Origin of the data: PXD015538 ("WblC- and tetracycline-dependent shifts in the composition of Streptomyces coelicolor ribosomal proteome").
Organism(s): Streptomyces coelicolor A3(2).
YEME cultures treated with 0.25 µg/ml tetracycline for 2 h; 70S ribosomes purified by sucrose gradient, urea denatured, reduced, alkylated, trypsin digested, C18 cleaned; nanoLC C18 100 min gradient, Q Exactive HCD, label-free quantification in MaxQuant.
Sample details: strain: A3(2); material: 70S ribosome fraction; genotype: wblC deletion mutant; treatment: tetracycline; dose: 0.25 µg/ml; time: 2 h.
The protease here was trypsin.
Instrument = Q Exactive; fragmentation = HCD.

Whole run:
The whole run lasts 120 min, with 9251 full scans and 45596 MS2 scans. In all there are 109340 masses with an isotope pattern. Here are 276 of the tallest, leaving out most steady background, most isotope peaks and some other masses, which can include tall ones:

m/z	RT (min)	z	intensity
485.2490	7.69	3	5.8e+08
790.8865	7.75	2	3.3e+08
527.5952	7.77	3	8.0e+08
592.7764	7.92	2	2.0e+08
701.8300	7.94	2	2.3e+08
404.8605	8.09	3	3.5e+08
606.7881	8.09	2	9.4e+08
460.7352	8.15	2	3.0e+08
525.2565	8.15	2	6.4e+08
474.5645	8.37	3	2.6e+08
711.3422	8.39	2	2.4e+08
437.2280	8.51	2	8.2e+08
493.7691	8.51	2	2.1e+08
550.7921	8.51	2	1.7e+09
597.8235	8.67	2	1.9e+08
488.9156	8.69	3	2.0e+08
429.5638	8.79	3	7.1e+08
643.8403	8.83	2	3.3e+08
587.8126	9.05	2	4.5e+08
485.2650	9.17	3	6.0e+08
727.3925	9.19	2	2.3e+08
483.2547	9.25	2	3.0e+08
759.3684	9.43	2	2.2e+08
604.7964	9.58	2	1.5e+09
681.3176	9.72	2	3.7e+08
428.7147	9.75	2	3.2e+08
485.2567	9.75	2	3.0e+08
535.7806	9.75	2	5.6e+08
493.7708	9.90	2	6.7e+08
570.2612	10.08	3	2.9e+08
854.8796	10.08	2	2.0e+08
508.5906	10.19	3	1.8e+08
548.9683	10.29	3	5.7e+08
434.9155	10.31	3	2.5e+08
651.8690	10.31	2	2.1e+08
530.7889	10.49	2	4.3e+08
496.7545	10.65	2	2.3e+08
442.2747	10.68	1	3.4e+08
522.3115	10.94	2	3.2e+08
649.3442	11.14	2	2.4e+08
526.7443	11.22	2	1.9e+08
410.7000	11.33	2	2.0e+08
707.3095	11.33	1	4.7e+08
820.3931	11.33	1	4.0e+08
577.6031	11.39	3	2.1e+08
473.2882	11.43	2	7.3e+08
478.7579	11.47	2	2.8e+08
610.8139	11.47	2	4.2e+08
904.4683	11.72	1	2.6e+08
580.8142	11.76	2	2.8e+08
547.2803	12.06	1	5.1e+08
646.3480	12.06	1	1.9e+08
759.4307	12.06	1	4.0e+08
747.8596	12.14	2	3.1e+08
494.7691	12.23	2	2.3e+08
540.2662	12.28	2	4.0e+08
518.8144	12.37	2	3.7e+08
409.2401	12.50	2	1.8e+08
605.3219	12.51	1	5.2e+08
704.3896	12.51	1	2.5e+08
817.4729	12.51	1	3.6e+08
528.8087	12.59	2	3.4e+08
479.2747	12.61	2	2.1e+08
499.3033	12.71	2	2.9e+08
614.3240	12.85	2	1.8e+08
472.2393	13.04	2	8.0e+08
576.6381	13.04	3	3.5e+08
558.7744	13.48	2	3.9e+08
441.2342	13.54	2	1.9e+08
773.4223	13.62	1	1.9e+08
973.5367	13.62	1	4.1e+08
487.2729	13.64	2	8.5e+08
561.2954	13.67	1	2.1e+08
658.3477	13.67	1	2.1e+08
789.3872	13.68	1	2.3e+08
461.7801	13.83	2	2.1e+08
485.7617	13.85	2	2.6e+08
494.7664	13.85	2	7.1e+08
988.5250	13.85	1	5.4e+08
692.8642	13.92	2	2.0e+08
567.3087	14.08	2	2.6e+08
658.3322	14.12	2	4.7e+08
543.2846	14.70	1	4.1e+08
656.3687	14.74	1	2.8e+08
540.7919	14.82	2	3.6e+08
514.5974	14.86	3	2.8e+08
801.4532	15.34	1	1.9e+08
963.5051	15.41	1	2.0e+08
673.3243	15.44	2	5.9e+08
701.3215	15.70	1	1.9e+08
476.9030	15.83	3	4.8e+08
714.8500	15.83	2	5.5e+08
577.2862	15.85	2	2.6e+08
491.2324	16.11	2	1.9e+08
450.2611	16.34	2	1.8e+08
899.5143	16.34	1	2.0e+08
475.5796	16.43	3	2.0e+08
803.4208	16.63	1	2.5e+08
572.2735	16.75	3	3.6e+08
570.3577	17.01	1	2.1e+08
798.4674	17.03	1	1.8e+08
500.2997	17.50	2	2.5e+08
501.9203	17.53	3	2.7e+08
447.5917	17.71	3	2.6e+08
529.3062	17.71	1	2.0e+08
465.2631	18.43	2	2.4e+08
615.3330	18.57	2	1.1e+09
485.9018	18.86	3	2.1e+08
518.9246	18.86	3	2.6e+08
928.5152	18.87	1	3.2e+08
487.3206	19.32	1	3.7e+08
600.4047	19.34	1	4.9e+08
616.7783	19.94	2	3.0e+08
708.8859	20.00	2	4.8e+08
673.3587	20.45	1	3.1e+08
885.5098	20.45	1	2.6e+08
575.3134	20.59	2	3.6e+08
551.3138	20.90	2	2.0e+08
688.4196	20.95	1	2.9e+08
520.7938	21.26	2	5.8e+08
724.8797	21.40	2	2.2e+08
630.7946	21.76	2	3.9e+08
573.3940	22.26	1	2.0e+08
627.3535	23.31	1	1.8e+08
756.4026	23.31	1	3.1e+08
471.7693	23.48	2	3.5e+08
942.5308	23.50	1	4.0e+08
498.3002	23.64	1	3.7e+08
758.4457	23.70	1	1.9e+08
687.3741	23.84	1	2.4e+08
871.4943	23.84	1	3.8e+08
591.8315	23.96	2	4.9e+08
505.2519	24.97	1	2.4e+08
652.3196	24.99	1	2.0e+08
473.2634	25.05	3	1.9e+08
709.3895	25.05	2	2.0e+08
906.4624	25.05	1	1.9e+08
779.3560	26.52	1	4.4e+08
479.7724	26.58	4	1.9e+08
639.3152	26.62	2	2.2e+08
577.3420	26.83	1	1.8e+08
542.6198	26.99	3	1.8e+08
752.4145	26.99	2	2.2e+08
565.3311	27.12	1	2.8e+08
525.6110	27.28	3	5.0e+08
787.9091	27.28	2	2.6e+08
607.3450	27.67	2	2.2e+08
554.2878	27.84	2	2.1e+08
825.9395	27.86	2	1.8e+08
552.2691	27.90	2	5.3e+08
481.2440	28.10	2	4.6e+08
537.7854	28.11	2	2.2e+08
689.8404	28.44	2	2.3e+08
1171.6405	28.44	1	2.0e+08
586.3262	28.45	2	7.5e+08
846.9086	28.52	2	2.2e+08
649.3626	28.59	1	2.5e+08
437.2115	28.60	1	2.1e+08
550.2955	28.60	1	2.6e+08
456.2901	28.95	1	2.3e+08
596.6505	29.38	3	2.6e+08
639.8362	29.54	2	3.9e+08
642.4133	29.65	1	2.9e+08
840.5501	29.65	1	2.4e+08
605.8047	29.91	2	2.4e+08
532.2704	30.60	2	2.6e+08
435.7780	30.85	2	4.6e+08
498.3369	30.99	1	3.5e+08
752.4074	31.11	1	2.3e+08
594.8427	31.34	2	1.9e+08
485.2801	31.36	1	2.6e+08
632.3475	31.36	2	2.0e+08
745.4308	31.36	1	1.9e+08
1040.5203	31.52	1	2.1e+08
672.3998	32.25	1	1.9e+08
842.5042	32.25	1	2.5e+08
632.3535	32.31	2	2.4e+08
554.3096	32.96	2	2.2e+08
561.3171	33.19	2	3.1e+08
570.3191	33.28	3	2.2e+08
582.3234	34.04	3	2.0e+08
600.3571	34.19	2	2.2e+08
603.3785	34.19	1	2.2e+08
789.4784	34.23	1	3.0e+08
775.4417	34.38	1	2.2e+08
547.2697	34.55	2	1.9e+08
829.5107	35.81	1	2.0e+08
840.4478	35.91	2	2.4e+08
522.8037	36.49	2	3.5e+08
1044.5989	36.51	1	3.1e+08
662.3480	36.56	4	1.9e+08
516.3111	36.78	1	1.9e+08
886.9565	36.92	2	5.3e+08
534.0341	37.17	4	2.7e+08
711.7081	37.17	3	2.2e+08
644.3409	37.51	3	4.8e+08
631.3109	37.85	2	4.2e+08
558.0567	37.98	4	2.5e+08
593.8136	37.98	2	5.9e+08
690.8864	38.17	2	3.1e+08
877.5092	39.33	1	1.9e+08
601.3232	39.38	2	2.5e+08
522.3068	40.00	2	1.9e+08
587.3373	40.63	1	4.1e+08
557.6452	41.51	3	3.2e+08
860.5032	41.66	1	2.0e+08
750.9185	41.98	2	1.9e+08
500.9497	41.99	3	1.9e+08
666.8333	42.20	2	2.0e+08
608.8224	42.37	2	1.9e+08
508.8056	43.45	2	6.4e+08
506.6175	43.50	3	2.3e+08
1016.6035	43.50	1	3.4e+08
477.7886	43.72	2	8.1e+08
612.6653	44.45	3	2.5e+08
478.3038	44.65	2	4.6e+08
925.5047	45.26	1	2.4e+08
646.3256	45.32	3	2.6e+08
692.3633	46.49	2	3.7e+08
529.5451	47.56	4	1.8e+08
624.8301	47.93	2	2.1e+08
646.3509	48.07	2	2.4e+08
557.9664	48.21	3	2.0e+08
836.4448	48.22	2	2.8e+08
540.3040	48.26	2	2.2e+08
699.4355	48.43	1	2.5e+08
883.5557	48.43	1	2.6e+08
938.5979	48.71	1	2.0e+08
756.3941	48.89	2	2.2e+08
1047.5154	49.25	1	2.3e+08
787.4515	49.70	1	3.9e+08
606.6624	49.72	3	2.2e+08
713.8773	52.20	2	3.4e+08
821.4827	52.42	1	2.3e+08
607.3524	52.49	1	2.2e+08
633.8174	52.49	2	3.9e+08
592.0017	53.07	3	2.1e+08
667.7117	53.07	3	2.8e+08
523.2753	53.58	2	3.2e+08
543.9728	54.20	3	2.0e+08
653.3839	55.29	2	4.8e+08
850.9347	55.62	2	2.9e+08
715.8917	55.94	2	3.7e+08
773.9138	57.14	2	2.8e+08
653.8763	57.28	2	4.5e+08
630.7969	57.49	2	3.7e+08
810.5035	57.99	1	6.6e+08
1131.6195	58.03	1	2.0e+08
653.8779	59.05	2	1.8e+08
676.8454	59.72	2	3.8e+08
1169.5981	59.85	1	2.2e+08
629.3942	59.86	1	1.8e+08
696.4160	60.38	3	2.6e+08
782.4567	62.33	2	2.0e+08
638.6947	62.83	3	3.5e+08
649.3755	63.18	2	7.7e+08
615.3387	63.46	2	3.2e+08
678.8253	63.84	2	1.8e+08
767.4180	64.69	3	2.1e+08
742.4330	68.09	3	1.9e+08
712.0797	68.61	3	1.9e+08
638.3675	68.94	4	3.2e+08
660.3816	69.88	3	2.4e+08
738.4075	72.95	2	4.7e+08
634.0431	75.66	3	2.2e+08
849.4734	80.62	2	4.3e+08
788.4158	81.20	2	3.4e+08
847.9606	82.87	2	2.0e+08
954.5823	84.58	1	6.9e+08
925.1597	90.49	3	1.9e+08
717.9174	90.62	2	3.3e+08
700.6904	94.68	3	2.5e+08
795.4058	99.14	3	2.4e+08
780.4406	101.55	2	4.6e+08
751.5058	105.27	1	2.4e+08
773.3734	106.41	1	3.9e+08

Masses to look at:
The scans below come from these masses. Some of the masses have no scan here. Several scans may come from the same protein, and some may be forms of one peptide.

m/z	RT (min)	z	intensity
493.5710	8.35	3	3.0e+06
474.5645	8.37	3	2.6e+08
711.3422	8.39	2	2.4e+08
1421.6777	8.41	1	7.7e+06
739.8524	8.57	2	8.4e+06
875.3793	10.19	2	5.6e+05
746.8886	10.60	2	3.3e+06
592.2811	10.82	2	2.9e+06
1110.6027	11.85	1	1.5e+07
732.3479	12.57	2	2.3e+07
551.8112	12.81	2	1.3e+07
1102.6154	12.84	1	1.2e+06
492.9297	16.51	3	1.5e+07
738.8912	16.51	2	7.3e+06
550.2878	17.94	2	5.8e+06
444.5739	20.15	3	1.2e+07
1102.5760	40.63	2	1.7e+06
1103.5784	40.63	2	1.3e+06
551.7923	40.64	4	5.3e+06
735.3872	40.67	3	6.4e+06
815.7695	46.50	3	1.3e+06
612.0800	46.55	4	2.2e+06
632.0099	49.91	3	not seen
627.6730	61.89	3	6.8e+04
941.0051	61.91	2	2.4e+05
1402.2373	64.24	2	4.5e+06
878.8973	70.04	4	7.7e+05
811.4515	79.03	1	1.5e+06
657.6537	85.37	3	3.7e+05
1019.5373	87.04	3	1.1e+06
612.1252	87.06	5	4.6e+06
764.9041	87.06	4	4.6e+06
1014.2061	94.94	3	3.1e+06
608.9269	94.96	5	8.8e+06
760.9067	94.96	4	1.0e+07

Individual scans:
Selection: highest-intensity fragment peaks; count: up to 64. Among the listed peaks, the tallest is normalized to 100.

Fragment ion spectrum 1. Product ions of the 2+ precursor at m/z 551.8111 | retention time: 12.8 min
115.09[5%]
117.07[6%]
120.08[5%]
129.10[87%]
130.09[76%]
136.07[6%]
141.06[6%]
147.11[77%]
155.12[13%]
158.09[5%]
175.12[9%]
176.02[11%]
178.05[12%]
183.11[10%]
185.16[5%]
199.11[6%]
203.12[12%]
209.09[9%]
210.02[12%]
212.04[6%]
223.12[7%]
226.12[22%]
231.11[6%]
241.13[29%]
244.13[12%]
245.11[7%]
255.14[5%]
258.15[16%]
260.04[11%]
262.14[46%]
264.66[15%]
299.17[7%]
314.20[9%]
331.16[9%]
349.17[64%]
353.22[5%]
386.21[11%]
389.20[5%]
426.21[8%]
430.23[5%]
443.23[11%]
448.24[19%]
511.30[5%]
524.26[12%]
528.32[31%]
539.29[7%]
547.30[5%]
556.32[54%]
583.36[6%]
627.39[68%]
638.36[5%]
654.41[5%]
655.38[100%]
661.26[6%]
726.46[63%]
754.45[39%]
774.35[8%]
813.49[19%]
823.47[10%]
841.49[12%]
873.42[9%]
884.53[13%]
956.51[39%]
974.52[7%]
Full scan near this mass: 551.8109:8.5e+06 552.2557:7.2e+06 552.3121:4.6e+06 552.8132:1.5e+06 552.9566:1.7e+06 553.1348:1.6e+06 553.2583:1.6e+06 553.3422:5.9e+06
Proposed peptide: TRQGLVVSDK
Match confidence: high
From: Small ribosomal subunit protein uS17 (rpsQ, Q9L0D1)
What each peak is:
- 129.10: y1-H2O
- 130.09: y1-NH3
- 147.11: y1
- 241.13: b2-NH3
- 244.13: y2-H2O
- 245.11: y2-NH3
- 258.15: b2
- 262.14: y2
- 299.17: int. QGL
- 331.16: y3-H2O
- 349.17: y3
- 386.21: b3
- 426.21: b4-NH3
- 430.23: y4-H2O
- 443.23: b4
- 448.24: y4
- 528.32: a5
- 539.29: b5-NH3
- 547.30: y5
- 556.32: b5
- 627.39: a6
- 638.36: b6-NH3
- 655.38: b6
- 726.46: a7
- 754.45: b7
- 813.49: a8
- 823.47: b8-H2O
- 841.49: b8
- 956.51: b9

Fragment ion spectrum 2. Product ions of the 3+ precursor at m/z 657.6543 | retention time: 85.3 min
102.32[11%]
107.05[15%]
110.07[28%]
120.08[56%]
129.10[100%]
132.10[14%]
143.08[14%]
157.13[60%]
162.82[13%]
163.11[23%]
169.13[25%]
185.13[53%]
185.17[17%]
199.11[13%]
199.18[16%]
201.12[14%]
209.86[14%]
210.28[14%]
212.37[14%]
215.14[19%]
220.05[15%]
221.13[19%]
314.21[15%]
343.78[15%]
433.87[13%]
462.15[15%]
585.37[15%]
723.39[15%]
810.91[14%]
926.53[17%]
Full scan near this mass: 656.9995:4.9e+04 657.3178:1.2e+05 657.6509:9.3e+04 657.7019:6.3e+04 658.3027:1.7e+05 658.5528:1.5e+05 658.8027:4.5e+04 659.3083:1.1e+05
Proposed peptide: not identified

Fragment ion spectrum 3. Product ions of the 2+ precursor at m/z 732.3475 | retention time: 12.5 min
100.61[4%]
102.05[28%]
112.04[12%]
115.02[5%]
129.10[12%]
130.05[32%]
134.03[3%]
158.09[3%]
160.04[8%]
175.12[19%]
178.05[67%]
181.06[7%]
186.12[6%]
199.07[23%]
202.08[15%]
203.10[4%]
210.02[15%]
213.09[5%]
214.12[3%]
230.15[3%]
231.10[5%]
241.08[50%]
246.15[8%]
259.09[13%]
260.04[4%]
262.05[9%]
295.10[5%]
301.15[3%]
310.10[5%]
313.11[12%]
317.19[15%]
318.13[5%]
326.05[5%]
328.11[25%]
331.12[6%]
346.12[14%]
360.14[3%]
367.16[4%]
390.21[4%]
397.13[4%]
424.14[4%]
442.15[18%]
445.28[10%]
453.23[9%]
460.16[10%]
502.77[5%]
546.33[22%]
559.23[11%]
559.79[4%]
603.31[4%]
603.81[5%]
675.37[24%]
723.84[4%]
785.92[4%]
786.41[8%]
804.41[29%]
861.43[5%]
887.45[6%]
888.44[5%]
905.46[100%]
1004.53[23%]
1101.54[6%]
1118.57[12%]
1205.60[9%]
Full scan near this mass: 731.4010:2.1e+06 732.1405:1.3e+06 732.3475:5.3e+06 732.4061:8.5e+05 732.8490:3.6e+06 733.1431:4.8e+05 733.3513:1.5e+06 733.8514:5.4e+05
Proposed peptide: (+42.01)-SESNVTEETKAAR
Match confidence: high
From: Small ribosomal subunit protein uS17 (rpsQ, Q9L0D1)
What each peak is:
- 102.05: a1
- 130.05: b1
- 158.09: y1-NH3
- 175.12: y1
- 186.12: int. NV-CO
- 202.08: int. SN
- 214.12: int. NV
- 230.15: int. TK
- 231.10: a2
- 241.08: b2-H2O
- 246.15: y2
- 259.09: b2
- 301.15: int. SNV
- 313.11: int. ESN-H2O
- 317.19: y3
- 318.13: a3
- 328.11: b3-H2O
- 331.12: int. ESN
- 346.12: b3
- 360.14: int. TEE
- 442.15: b4-H2O
- 445.28: y4
- 453.23: y8²⁺
- 460.16: b4
- 502.77: y9²⁺
- 546.33: y5
- 559.23: b5
- 559.79: y10²⁺
- 603.31: y11²⁺
- 603.81: y11²⁺ 13C
- 675.37: y6
- 804.41: y7
- 887.45: y8-H2O
- 888.44: y8-NH3
- 905.46: y8
- 1004.53: y9
- 1101.54: y10-NH3
- 1118.57: y10
- 1205.60: y11

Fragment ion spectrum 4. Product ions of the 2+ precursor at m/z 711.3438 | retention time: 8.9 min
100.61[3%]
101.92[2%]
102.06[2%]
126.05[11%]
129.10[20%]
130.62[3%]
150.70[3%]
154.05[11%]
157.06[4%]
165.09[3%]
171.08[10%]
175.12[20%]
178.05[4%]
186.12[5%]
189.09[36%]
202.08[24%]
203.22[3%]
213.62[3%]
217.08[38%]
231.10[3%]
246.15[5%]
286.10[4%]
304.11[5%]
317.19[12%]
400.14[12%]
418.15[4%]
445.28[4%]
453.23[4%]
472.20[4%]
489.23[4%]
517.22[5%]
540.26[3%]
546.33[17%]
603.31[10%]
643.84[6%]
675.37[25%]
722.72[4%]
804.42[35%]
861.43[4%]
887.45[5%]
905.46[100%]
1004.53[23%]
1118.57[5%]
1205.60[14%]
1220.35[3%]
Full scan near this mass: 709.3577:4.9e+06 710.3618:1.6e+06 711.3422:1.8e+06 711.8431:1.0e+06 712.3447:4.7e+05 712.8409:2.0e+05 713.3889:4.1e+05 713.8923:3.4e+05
Against scan 3, this peptide measures about 42.01 Da lighter. Shared peaks include scan 3's y6, y7, y8, y8²⁺, y9, y10, y11 and y11²⁺. Moved by the same mass: scan 3's b2 to 217.08, b3 to 304.11, b4 to 418.15, b5 to 517.22.
Proposed peptide: SESNVTEETKAAR
Match confidence: high
From: Small ribosomal subunit protein uS17 (rpsQ, Q9L0D1)
What each peak is:
- 102.06: E immonium
- 175.12: y1
- 189.09: a2
- 202.08: int. SN
- 217.08: b2
- 231.10: int. TE
- 246.15: y2
- 286.10: b3-H2O
- 304.11: b3
- 317.19: y3
- 400.14: b4-H2O
- 418.15: b4
- 445.28: y4
- 453.23: y8²⁺
- 489.23: a5
- 517.22: b5
- 546.33: y5
- 603.31: y11²⁺
- 675.37: y6
- 804.42: y7
- 887.45: y8-H2O
- 905.46: y8
- 1004.53: y9
- 1118.57: y10
- 1205.60: y11

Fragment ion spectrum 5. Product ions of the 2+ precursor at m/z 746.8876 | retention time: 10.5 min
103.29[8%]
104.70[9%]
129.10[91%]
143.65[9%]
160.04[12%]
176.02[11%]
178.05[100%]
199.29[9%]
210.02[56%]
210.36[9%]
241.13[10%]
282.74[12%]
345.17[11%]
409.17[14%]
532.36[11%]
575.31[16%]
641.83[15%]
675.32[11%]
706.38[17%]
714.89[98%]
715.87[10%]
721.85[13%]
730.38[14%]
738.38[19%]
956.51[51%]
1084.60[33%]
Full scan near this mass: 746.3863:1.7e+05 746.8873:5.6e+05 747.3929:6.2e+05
Proposed peptide: TRQGLVVSDKM(+15.99)DK
Match confidence: low
From: Small ribosomal subunit protein uS17 (rpsQ, Q9L0D1), if the peptide is right
What each peak is:
- 129.10: y1-H2O
- 241.13: b2-NH3
- 409.17: y3
- 738.38: prec-NH3²⁺
- 956.51: b9
- 1084.60: b10

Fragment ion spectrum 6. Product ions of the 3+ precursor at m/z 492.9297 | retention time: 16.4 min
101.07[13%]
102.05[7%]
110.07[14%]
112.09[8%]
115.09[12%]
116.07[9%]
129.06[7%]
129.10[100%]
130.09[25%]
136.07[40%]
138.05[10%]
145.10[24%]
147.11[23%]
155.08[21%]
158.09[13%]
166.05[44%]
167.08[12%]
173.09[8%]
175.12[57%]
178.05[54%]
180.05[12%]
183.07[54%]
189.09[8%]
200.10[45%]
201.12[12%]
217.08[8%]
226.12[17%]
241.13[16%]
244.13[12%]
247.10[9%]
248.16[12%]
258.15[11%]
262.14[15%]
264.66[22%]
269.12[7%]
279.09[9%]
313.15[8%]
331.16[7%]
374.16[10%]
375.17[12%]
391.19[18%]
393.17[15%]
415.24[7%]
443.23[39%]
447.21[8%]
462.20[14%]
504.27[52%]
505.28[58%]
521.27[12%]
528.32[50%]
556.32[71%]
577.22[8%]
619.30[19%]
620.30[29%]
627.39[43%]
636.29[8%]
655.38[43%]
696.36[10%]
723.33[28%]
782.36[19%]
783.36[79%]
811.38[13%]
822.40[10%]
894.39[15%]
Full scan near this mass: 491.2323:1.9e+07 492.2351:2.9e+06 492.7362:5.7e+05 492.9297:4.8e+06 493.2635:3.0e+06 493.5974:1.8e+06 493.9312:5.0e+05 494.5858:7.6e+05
Relative to scan 1, this peptide measures about 374.16 Da heavier. Shared peaks include scan 1's b2, b4, b5, b6, y1 and y2. Moved by the same mass: scan 1's y3 to 723.33 (y6 here), y4 to 822.40 (y7 here).
Proposed peptide: TRQGLVVSDKMDK
Match confidence: high
From: Small ribosomal subunit protein uS17 (rpsQ, Q9L0D1)
What each peak is:
- 101.07: Q immonium
- 112.09: R-NH3 immonium
- 129.10: y1-H2O
- 130.09: y1-NH3
- 147.11: y1
- 241.13: b2-NH3
- 244.13: y2-H2O
- 258.15: b2
- 262.14: y2
- 313.15: int. SDK-H2O
- 331.16: int. SDK
- 375.17: y3-H2O
- 393.17: y3
- 415.24: a4
- 443.23: b4
- 462.20: int. SDKM
- 521.27: y4
- 528.32: a5
- 556.32: b5
- 627.39: a6
- 636.29: y5
- 655.38: b6
- 723.33: y6
- 822.40: y7

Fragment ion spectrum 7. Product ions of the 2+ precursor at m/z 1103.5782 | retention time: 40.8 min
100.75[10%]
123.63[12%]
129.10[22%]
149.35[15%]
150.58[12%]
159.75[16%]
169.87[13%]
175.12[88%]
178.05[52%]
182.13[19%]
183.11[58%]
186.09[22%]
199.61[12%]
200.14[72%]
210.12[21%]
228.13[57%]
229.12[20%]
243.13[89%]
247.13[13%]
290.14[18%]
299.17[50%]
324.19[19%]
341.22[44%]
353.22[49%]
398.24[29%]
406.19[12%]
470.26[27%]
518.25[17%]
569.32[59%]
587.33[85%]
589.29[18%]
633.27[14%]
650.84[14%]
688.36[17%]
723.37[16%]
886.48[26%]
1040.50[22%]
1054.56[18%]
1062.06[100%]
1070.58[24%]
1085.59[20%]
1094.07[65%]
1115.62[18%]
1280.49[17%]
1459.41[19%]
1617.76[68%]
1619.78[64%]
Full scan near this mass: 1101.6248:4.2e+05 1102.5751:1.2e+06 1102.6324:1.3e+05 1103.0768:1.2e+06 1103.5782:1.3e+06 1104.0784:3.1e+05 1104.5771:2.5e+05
Proposed peptide: QGLVVSDKM(+15.99)DKTVVVAVEDR isolated at M+2
Match confidence: fairly high
From: Small ribosomal subunit protein uS17 (rpsQ, Q9L0D1)
What each peak is:
- 175.12: y1
- 186.09: b2
- 290.14: y2
- 299.17: b3
- 398.24: b4
- 518.25: y4
- 589.29: y5
- 688.36: y6
- 886.48: y8
- 1070.58: prec-CH4SO²⁺
- 1094.07: prec-NH3²⁺
- 1115.62: y10

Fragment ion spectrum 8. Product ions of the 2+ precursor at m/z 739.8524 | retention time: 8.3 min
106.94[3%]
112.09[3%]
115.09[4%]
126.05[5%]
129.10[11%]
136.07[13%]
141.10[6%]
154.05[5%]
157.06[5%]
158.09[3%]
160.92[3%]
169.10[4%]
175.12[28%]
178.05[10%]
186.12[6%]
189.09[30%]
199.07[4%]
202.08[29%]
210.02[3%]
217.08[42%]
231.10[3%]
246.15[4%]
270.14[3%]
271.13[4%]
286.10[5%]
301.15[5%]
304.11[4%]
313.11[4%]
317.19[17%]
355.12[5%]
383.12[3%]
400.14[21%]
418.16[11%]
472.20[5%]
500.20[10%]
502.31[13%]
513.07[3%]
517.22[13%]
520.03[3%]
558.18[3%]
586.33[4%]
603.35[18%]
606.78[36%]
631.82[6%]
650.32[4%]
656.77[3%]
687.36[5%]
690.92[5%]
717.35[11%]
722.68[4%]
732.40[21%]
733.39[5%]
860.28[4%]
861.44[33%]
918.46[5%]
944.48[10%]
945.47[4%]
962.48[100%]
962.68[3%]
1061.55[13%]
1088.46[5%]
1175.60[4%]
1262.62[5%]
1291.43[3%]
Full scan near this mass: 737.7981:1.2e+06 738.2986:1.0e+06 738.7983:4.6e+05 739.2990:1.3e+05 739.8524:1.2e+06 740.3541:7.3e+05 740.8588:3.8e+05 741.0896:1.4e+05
Against scan 4, this peptide measures about 57.02 Da heavier. Shared peaks include scan 4's b2, b3, b4, b5, y1, y2 and y3. Moved by the same mass: that scan's y4 to 502.31, y5 to 603.35, y6 to 732.40, y7 to 861.44, y8 to 962.48.
Proposed peptide: SESNVTEETK(+57.02)AAR
Match confidence: fairly high
From: Small ribosomal subunit protein uS17 (rpsQ, Q9L0D1)
What each peak is:
- 112.09: R-NH3 immonium
- 158.09: y1-NH3
- 175.12: y1
- 189.09: a2
- 199.07: b2-H2O
- 202.08: int. SN
- 217.08: b2
- 231.10: int. TE
- 246.15: y2
- 286.10: b3-H2O
- 301.15: int. SNV
- 304.11: b3
- 317.19: y3
- 400.14: b4-H2O
- 418.16: b4
- 500.20: b5-NH3
- 502.31: y4
- 517.22: b5
- 586.33: y5-NH3
- 603.35: y5
- 732.40: y6
- 861.44: y7
- 962.48: y8
- 1061.55: y9
- 1175.60: y10
- 1262.62: y11

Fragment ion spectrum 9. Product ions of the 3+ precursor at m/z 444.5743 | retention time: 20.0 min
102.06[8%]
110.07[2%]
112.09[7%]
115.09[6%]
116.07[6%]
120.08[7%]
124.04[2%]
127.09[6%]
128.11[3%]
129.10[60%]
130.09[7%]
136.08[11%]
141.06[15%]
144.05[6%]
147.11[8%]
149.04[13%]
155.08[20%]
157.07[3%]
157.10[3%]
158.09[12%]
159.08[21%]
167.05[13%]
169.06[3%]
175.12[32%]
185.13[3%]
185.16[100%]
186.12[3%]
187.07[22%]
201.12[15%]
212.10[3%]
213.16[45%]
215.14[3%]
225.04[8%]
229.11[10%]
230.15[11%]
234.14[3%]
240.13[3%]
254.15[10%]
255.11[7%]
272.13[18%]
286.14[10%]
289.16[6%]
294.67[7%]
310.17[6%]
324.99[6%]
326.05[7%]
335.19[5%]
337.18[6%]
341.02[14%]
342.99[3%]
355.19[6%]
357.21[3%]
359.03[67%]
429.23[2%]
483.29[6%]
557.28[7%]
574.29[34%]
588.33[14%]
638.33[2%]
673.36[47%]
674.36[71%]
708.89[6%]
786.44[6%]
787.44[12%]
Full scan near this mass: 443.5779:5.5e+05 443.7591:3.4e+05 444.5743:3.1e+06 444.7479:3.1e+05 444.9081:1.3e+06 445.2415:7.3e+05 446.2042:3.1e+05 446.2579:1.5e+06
Proposed peptide: no reliable match

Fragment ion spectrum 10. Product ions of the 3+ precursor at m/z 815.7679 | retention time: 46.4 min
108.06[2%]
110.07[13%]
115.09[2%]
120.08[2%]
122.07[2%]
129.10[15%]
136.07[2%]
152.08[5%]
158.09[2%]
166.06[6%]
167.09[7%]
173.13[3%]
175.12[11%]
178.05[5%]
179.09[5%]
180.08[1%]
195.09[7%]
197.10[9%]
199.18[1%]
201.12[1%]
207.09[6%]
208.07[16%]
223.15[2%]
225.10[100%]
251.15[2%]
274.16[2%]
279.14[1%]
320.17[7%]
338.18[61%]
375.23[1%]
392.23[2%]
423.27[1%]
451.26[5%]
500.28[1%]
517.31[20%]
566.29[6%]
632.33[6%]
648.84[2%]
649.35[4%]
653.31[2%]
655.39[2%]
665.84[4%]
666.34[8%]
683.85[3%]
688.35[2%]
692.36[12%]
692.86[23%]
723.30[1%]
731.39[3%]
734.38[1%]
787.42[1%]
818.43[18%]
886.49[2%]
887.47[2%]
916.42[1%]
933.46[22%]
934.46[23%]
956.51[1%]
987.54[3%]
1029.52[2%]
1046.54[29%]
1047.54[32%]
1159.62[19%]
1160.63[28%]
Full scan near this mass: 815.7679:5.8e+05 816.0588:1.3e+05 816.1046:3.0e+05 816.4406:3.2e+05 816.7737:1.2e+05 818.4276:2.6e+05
Proposed peptide: TRQGLVVSDKMDKTVVVAVEDR
Match confidence: fairly high
From: Small ribosomal subunit protein uS17 (rpsQ, Q9L0D1)
What each peak is:
- 158.09: y1-NH3
- 175.12: y1
- 655.39: b6
- 665.84: b12²⁺
- 688.35: y6
- 787.42: y7
- 886.49: y8
- 956.51: b9
- 987.54: y9

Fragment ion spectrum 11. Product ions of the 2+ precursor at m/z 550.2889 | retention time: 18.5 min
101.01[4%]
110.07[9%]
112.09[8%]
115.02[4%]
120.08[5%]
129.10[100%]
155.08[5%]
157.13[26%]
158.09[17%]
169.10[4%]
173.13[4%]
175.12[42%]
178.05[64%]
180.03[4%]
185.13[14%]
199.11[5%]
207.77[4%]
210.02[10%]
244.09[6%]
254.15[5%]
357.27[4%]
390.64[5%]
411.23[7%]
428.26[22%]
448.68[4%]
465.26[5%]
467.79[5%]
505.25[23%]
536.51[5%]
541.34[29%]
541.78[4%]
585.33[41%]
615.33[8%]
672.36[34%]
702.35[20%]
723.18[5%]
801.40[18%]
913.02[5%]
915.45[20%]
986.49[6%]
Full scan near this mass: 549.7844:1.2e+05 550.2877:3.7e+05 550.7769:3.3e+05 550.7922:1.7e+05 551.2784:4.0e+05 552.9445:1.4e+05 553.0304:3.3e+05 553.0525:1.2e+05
Proposed peptide: LANESPELAR
Match confidence: high
From: Glycerol-3-phosphate dehydrogenase (SCO1661, Q9ADA6)
What each peak is:
- 112.09: R-NH3 immonium
- 157.13: a2
- 158.09: y1-NH3
- 175.12: y1
- 185.13: b2
- 541.78: prec-NH3²⁺
- 585.33: y5
- 672.36: y6
- 801.40: y7
- 915.45: y8
- 986.49: y9

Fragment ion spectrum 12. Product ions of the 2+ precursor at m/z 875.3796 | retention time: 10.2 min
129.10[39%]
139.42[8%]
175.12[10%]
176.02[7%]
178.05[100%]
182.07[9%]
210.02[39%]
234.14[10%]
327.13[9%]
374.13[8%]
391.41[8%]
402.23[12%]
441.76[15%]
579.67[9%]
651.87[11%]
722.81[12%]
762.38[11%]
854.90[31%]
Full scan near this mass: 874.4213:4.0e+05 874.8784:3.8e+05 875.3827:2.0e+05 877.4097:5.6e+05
Proposed peptide: unknown

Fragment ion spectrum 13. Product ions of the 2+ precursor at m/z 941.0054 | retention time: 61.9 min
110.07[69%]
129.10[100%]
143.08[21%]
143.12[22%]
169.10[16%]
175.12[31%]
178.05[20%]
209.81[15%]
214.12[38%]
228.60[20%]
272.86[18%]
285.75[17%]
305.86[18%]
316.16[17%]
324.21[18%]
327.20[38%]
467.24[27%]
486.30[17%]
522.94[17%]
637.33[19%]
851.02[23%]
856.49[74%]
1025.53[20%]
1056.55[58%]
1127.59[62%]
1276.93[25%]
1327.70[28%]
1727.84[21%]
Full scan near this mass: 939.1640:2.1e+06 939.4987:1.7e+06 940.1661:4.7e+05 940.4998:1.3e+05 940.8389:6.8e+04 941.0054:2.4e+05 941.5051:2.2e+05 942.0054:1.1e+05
Proposed peptide: AAALVEQAAAEPDTALLAR
Match confidence: fairly high
From: Uncharacterized protein (SCO6124, Q9Z548)
What each peak is:
- 143.08: b2
- 175.12: y1
- 214.12: b3
- 327.20: b4
- 856.49: y8
- 1025.53: b11
- 1056.55: y10
- 1127.59: y11

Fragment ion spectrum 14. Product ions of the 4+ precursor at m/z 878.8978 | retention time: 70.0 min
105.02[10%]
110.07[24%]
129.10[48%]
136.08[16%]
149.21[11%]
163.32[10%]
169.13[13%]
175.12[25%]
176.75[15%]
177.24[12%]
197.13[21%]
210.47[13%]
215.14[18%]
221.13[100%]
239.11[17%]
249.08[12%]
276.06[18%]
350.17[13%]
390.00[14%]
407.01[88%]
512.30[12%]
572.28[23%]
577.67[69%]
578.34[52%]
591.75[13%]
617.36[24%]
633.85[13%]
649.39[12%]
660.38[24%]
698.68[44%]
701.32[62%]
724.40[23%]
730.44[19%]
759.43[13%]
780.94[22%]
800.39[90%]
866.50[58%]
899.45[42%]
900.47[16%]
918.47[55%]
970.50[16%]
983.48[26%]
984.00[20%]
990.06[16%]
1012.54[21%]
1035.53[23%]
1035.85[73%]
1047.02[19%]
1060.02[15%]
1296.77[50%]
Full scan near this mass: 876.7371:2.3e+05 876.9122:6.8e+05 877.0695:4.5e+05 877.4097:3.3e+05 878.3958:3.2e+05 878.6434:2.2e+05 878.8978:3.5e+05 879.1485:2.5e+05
Proposed peptide: no peptide assigned

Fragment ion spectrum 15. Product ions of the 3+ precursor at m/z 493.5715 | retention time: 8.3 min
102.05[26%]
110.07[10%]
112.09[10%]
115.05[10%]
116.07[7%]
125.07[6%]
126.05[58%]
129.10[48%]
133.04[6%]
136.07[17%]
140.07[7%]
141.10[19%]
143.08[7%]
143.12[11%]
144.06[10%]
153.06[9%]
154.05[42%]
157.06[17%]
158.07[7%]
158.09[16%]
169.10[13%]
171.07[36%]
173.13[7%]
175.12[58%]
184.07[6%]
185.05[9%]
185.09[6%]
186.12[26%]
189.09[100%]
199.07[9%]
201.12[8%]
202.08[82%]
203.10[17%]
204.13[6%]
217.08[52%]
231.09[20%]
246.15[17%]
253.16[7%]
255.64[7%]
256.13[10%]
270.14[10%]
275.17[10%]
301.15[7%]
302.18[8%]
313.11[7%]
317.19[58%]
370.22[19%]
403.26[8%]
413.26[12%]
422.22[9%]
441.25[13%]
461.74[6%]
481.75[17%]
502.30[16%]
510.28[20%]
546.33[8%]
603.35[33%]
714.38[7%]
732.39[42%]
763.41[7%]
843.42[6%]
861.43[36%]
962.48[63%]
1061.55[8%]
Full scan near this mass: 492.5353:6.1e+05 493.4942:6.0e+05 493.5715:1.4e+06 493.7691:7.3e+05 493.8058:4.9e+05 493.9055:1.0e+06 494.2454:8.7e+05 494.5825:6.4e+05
The same neutral mass as scan 8, in a different charge state and at about the same time. The peaks in common include that scan's y2, y3, y4, y5, y6, y7, y8 and y9.
Proposed peptide: SESNVTEETK(+57.02)AAR
Match confidence: medium
From: Small ribosomal subunit protein uS17 (rpsQ, Q9L0D1), if the peptide is right
What each peak is:
- 102.05: E immonium
- 112.09: R-NH3 immonium
- 143.08: int. AA
- 158.09: y1-NH3
- 173.13: int. VT-CO
- 175.12: y1
- 184.07: int. SN-H2O
- 189.09: a2
- 199.07: b2-H2O
- 201.12: int. VT
- 202.08: int. SN
- 203.10: int. TE-CO
- 217.08: b2
- 231.09: int. TE
- 246.15: y2
- 301.15: int. SNV
- 302.18: y5²⁺
- 317.19: y3
- 422.22: y7-H2O²⁺
- 481.75: y8²⁺
- 502.30: y4
- 603.35: y5
- 714.38: y6-H2O
- 732.39: y6
- 861.43: y7
- 962.48: y8
- 1061.55: y9

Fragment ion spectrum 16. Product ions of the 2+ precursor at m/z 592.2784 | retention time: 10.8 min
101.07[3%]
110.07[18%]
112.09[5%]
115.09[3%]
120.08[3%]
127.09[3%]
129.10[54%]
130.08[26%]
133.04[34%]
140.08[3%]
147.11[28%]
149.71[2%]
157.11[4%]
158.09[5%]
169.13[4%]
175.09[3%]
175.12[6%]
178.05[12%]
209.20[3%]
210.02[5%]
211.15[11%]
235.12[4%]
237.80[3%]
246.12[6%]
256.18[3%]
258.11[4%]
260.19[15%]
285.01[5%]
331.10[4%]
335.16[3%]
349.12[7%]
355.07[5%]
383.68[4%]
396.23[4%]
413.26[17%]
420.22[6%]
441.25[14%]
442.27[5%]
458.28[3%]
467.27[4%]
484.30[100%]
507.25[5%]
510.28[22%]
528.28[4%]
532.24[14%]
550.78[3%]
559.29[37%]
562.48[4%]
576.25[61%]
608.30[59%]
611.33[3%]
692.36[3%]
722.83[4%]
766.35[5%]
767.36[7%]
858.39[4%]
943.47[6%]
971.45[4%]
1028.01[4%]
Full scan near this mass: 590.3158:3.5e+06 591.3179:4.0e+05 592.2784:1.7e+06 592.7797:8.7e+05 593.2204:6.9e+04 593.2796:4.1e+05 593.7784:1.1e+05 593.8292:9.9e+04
Proposed peptide: unknown

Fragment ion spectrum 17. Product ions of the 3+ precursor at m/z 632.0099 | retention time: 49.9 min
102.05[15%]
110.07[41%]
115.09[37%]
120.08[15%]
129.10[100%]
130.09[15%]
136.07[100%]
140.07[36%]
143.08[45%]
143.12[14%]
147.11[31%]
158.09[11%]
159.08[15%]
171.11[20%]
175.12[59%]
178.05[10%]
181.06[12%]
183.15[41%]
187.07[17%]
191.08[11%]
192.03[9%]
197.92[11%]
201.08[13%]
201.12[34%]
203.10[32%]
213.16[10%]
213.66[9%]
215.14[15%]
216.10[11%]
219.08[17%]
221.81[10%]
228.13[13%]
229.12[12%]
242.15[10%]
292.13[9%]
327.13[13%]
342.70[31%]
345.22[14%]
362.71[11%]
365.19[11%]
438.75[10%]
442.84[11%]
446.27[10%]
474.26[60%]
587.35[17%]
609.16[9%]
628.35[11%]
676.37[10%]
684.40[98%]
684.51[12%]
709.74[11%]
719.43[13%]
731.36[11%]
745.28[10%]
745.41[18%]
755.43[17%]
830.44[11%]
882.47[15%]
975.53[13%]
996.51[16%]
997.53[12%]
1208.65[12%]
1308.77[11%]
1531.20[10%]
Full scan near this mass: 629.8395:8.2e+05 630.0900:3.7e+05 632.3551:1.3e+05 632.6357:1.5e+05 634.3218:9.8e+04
Proposed peptide: AAVESGAVVLNHAEVTGLR isolated at M+1
Match confidence: fairly high
From: Glycerol-3-phosphate dehydrogenase (SCO1661, Q9ADA6)
What each peak is:
- 102.05: E immonium
- 110.07: H immonium
- 115.09: a2
- 143.08: b2
- 158.09: y1-NH3
- 175.12: y1
- 216.10: int. SGA
- 228.13: int. GAV
- 242.15: b3
- 345.22: y3
- 446.27: y4
- 745.41: y7
- 882.47: y8
- 996.51: y9

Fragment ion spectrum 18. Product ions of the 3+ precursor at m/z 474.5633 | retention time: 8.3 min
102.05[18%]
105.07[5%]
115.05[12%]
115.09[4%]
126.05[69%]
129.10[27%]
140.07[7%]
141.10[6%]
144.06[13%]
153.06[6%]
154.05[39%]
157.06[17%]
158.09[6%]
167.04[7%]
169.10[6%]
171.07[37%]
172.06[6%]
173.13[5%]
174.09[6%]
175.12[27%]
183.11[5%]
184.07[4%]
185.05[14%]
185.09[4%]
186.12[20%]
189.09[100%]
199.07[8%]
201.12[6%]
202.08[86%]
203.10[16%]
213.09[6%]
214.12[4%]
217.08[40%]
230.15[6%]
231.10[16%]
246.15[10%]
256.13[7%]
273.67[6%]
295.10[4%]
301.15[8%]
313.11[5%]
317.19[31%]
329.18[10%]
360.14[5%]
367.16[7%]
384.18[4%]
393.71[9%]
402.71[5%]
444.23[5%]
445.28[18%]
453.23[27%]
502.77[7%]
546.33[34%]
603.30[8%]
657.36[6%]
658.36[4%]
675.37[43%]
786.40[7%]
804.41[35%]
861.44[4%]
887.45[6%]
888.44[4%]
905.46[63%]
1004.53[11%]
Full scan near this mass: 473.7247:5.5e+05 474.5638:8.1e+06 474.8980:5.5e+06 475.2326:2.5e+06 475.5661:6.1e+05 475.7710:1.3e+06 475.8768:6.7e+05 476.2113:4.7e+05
Same neutral mass as scan 4, in a different charge state. Shared peaks include that scan's y4, y5, y6, y7, y8, y8²⁺, y9 and y11²⁺.
Proposed peptide: SESNVTEETKAAR
Match confidence: high
From: Small ribosomal subunit protein uS17 (rpsQ, Q9L0D1)
What each peak is:
- 102.05: E immonium
- 158.09: y1-NH3
- 173.13: int. VT-CO
- 174.09: int. SN-CO
- 175.12: y1
- 183.11: int. VT-H2O
- 184.07: int. SN-H2O
- 186.12: int. NV-CO
- 189.09: a2
- 199.07: b2-H2O
- 201.12: int. VT
- 202.08: int. SN
- 203.10: int. TE-CO
- 213.09: int. TE-H2O
- 214.12: int. NV
- 217.08: b2
- 230.15: int. TK
- 231.10: int. TE
- 246.15: y2
- 273.67: y5²⁺
- 301.15: int. SNV
- 317.19: y3
- 329.18: y6-H2O²⁺
- 360.14: int. TEE
- 393.71: y7-H2O²⁺
- 402.71: y7²⁺
- 444.23: y8-H2O²⁺
- 445.28: y4
- 453.23: y8²⁺
- 502.77: y9²⁺
- 546.33: y5
- 603.30: y11²⁺
- 657.36: y6-H2O
- 675.37: y6
- 786.40: y7-H2O
- 804.41: y7
- 887.45: y8-H2O
- 888.44: y8-NH3
- 905.46: y8
- 1004.53: y9

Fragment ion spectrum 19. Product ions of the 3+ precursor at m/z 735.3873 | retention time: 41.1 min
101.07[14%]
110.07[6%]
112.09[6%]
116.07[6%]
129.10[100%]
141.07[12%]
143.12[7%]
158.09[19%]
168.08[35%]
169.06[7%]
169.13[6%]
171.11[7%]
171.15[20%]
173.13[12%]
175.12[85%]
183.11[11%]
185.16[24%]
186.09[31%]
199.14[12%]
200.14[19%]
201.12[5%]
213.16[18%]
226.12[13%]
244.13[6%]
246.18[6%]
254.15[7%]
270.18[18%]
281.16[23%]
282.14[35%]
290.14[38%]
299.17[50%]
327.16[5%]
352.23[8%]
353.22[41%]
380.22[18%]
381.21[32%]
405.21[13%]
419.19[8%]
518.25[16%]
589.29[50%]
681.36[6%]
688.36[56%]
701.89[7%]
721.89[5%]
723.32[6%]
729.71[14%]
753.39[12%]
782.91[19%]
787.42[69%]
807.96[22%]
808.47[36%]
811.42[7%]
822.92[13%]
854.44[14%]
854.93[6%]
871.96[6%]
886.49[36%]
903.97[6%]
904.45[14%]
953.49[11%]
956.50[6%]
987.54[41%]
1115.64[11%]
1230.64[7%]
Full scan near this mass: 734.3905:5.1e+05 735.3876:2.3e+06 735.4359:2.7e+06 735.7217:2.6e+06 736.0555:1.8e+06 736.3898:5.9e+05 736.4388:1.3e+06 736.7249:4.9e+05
Compared with scan 10, the neutral mass is about 241.14 Da lighter. Recurring here: scan 10's y1, y6, y7, y8 and y9.
Proposed peptide: QGLVVSDKM(+15.99)DKTVVVAVEDR
Match confidence: high
From: Small ribosomal subunit protein uS17 (rpsQ, Q9L0D1)
What each peak is:
- 101.07: a1
- 112.09: R-NH3 immonium
- 143.12: int. GL-CO
- 158.09: a2
- 168.08: b2-H2O
- 169.06: b2-NH3
- 171.11: int. GL
- 171.15: int. VV-CO
- 173.13: int. TV-CO
- 175.12: y1
- 183.11: int. TV-H2O
- 185.16: int. LV-CO
- 186.09: b2
- 199.14: int. VV
- 201.12: int. TV
- 213.16: int. LV
- 244.13: int. DK
- 270.18: int. GLV
- 281.16: b3-H2O
- 282.14: b3-NH3
- 290.14: y2
- 299.17: b3
- 380.22: b4-H2O
- 381.21: b4-NH3
- 419.19: y3
- 518.25: y4
- 589.29: y5
- 681.36: b7-H2O
- 688.36: y6
- 729.71: prec-NH3³⁺
- 753.39: y13²⁺
- 787.42: y7
- 871.96: y16-CH4SO²⁺
- 886.49: y8
- 903.97: y16²⁺
- 953.49: y17²⁺
- 987.54: y9
- 1115.64: y10

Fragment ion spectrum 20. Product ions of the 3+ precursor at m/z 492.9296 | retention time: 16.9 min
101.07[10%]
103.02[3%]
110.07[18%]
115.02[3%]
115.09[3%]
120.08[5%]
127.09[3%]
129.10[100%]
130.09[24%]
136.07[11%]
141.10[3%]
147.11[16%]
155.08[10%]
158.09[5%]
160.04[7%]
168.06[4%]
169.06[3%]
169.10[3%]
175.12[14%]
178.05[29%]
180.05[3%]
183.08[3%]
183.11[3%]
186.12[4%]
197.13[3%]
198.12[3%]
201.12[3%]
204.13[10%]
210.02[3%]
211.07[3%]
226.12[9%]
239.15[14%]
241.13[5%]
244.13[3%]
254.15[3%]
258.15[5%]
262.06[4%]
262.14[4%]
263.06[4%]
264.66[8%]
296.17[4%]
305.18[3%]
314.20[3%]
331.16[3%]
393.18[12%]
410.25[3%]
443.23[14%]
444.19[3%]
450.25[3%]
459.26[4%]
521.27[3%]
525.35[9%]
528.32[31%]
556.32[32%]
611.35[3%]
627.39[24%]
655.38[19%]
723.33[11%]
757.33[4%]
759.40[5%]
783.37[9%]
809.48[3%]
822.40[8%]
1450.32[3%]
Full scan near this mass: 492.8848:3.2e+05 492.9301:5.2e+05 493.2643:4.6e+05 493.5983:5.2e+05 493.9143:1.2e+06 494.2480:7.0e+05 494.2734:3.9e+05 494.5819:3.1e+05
Same precursor as scan 6. The peaks in common include that scan's b5, b6, y1, y2, y3, y4, y6 and y7.
Proposed peptide: TRQGLVVSDKMDK
Match confidence: high
From: Small ribosomal subunit protein uS17 (rpsQ, Q9L0D1)
What each peak is:
- 101.07: Q immonium
- 129.10: y1-H2O
- 130.09: y1-NH3
- 147.11: y1
- 241.13: b2-NH3
- 244.13: y2-H2O
- 258.15: b2
- 262.14: y2
- 331.16: int. SDK
- 393.18: y3
- 443.23: b4
- 521.27: y4
- 528.32: a5
- 556.32: b5
- 627.39: a6
- 655.38: b6
- 723.33: y6
- 822.40: y7

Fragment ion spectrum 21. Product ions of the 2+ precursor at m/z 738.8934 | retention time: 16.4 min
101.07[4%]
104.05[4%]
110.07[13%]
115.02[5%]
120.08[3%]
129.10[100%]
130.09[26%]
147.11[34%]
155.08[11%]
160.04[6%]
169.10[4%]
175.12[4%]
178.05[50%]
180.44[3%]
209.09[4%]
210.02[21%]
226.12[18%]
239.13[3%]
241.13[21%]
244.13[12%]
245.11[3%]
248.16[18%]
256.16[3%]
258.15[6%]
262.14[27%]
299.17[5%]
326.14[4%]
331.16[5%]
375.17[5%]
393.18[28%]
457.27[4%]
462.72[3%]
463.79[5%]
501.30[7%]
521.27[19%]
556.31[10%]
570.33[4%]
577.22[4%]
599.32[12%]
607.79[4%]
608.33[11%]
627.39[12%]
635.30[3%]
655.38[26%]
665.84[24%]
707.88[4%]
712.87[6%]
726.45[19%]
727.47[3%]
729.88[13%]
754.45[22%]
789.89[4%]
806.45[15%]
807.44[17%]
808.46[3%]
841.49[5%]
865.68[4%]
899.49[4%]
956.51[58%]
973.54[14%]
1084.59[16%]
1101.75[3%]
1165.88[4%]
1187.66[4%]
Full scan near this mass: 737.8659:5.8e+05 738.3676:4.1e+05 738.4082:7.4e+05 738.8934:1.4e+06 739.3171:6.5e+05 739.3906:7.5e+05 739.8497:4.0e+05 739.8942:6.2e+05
The same neutral mass as scan 6, at another charge and at about the same time. Shared peaks include scan 6's b2, b5, b6, y1, y2, y3 and y4.
Proposed peptide: TRQGLVVSDKMDK
Match confidence: high
From: Small ribosomal subunit protein uS17 (rpsQ, Q9L0D1)
What each peak is:
- 101.07: Q immonium
- 104.05: M immonium
- 129.10: y1-H2O
- 130.09: y1-NH3
- 147.11: y1
- 241.13: b2-NH3
- 244.13: y2-H2O
- 245.11: y2-NH3
- 258.15: b2
- 262.14: y2
- 299.17: int. QGL
- 331.16: int. SDK
- 375.17: y3-H2O
- 393.18: y3
- 521.27: y4
- 556.31: b5
- 599.32: b11-H2O²⁺
- 608.33: b11²⁺
- 627.39: a6
- 655.38: b6
- 665.84: b12²⁺
- 726.45: a7
- 729.88: prec-H2O²⁺
- 754.45: b7
- 841.49: b8
- 956.51: b9
- 1084.59: b10

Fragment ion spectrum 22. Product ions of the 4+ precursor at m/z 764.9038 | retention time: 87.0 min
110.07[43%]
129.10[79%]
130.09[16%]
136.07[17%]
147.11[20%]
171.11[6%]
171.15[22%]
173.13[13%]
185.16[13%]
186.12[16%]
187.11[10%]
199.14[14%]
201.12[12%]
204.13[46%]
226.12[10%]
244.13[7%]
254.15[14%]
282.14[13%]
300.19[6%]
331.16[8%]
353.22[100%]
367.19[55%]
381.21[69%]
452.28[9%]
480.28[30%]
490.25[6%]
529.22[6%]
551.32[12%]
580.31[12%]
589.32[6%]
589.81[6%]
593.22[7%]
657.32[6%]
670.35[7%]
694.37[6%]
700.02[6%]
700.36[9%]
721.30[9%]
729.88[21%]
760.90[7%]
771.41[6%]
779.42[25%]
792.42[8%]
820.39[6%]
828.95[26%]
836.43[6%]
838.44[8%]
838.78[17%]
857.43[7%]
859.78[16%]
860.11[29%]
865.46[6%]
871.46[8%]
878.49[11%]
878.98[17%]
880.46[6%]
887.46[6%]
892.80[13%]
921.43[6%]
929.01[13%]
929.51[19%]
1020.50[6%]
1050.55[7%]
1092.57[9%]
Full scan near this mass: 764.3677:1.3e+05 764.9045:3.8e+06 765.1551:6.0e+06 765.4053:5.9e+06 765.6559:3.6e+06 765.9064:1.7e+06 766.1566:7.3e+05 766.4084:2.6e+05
Proposed peptide: (-17.03)-QGLVVSDKM(+15.99)DKTVVVAVEDRVTHALYGK
Match confidence: high
From: Small ribosomal subunit protein uS17 (rpsQ, Q9L0D1)
What each peak is:
- 110.07: H immonium
- 129.10: y1-H2O
- 130.09: y1-NH3
- 136.07: Y immonium
- 147.11: y1
- 171.11: int. GL
- 171.15: int. VV-CO
- 173.13: int. TV-CO
- 186.12: y2-H2O
- 187.11: y2-NH3
- 199.14: int. VV
- 201.12: int. TV
- 204.13: y2
- 244.13: int. DK
- 254.15: a3
- 282.14: b3
- 300.19: int. TVV
- 331.16: int. SDK
- 353.22: a4
- 367.19: y3
- 381.21: b4
- 452.28: a5
- 480.28: b5
- 551.32: y5
- 580.31: y10²⁺
- 694.37: y12²⁺
- 729.88: y13²⁺
- 771.41: y7-H2O
- 779.42: y14²⁺
- 792.42: y21³⁺
- 828.95: y15²⁺
- 859.78: b24³⁺
- 860.11: b24³⁺ 13C
- 871.46: y8-NH3
- 878.49: y16²⁺
- 892.80: y24³⁺
- 929.01: y17²⁺
- 929.51: y17²⁺ 13C

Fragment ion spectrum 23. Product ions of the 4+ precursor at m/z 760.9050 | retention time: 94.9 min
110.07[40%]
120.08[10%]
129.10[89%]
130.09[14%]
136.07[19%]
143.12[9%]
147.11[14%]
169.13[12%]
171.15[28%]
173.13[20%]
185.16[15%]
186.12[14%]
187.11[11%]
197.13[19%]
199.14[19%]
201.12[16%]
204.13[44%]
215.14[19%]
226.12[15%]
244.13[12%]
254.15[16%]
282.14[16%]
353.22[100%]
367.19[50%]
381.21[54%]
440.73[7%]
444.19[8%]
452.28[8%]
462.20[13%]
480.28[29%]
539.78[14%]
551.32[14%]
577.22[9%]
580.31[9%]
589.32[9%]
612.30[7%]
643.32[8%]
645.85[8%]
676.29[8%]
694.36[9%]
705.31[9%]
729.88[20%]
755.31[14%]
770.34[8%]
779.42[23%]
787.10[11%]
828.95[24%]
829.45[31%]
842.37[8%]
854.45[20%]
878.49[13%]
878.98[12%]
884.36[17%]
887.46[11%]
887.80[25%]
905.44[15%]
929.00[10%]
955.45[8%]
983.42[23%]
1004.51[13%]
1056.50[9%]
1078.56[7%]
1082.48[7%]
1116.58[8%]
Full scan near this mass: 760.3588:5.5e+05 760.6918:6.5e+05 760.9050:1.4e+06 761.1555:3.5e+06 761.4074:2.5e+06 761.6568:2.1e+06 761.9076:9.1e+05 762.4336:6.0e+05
Relative to scan 22, this peptide measures about 16.00 Da lighter. Shared peaks include scan 22's y5, y10²⁺, y12²⁺, y13²⁺, y14²⁺, y15²⁺, y16²⁺ and y17²⁺. Moved by the same mass, divided by the ion's charge: that scan's b24³⁺ to 854.45, y21³⁺ to 787.10.
Proposed peptide: (-17.03)-QGLVVSDKMDKTVVVAVEDRVTHALYGK
Match confidence: high
From: Small ribosomal subunit protein uS17 (rpsQ, Q9L0D1)
What each peak is:
- 110.07: H immonium
- 129.10: y1-H2O
- 130.09: y1-NH3
- 136.07: Y immonium
- 147.11: y1
- 171.15: int. VV-CO
- 173.13: int. TV-CO
- 186.12: y2-H2O
- 187.11: y2-NH3
- 199.14: int. VV
- 201.12: int. TV
- 204.13: y2
- 244.13: int. DK
- 254.15: a3
- 282.14: b3
- 353.22: a4
- 367.19: y3
- 381.21: b4
- 452.28: a5
- 462.20: int. SDKM
- 480.28: b5
- 551.32: y5
- 580.31: y10²⁺
- 643.32: b12²⁺
- 694.36: y12²⁺
- 729.88: y13²⁺
- 779.42: y14²⁺
- 787.10: y21³⁺
- 828.95: y15²⁺
- 829.45: y15²⁺ 13C
- 854.45: b24³⁺
- 878.49: y16²⁺
- 929.00: y17²⁺
- 1056.50: b10

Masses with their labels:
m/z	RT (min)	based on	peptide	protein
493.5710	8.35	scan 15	SESNVTEETK(+57.02)AAR (uncertain)	rpsQ, if the peptide is right
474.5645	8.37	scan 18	SESNVTEETKAAR	rpsQ
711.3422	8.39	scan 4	SESNVTEETKAAR	rpsQ
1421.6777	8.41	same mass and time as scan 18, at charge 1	SESNVTEETKAAR	rpsQ
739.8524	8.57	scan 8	SESNVTEETK(+57.02)AAR	rpsQ
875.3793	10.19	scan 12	unknown	-
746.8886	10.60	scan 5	TRQGLVVSDKM(+15.99)DK (uncertain)	rpsQ, if the peptide is right
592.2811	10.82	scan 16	unknown	-
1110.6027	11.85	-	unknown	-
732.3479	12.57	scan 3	(+42.01)-SESNVTEETKAAR	rpsQ
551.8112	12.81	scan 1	TRQGLVVSDK	rpsQ
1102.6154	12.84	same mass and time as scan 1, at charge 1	TRQGLVVSDK	rpsQ
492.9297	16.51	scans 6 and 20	TRQGLVVSDKMDK	rpsQ
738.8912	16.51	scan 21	TRQGLVVSDKMDK	rpsQ
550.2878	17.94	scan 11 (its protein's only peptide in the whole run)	LANESPELAR	Glycerol-3-phosphate dehydrogenase (Q9ADA6) (rests on one peptide)
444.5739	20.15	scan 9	unknown	-
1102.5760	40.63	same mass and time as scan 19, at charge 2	QGLVVSDKM(+15.99)DKTVVVAVEDR	rpsQ
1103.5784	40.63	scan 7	QGLVVSDKM(+15.99)DKTVVVAVEDR isolated at M+2	rpsQ
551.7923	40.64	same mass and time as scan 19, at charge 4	QGLVVSDKM(+15.99)DKTVVVAVEDR	rpsQ
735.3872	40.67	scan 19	QGLVVSDKM(+15.99)DKTVVVAVEDR	rpsQ
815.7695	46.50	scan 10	TRQGLVVSDKMDKTVVVAVEDR	rpsQ
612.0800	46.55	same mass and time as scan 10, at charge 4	TRQGLVVSDKMDKTVVVAVEDR	rpsQ
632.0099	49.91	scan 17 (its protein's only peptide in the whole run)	AAVESGAVVLNHAEVTGLR isolated at M+1	Glycerol-3-phosphate dehydrogenase (Q9ADA6) (rests on one peptide)
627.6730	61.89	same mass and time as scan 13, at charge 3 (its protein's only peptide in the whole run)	AAALVEQAAAEPDTALLAR	Uncharacterized protein (Q9Z548) (rests on one peptide)
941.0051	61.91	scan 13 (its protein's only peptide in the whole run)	AAALVEQAAAEPDTALLAR	Uncharacterized protein (Q9Z548) (rests on one peptide)
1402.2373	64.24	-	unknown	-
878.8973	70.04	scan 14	unknown	-
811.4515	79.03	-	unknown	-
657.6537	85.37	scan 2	unknown	-
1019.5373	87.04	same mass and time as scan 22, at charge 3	(-17.03)-QGLVVSDKM(+15.99)DKTVVVAVEDRVTHALYGK	rpsQ
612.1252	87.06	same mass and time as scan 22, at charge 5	(-17.03)-QGLVVSDKM(+15.99)DKTVVVAVEDRVTHALYGK	rpsQ
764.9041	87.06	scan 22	(-17.03)-QGLVVSDKM(+15.99)DKTVVVAVEDRVTHALYGK	rpsQ
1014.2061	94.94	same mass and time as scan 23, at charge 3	(-17.03)-QGLVVSDKMDKTVVVAVEDRVTHALYGK	rpsQ
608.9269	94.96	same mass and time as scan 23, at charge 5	(-17.03)-QGLVVSDKMDKTVVVAVEDRVTHALYGK	rpsQ
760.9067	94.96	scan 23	(-17.03)-QGLVVSDKMDKTVVVAVEDRVTHALYGK	rpsQ

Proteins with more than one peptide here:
- Scans 1, 3, 4, 6, 7, 8, 10, 18, 19, 20, 21, 22 and 23: 6 peptides of Small ribosomal subunit protein uS17 (rpsQ, Q9L0D1). These scans cover residues 2-14 and 19-48 of its 95 residues. Scans 5 and 15 may belong here too.
- Scans 11 and 17: 2 peptides of Glycerol-3-phosphate dehydrogenase (SCO1661, Q9ADA6). These scans cover residues 197-215 and 473-482 of its 538 residues.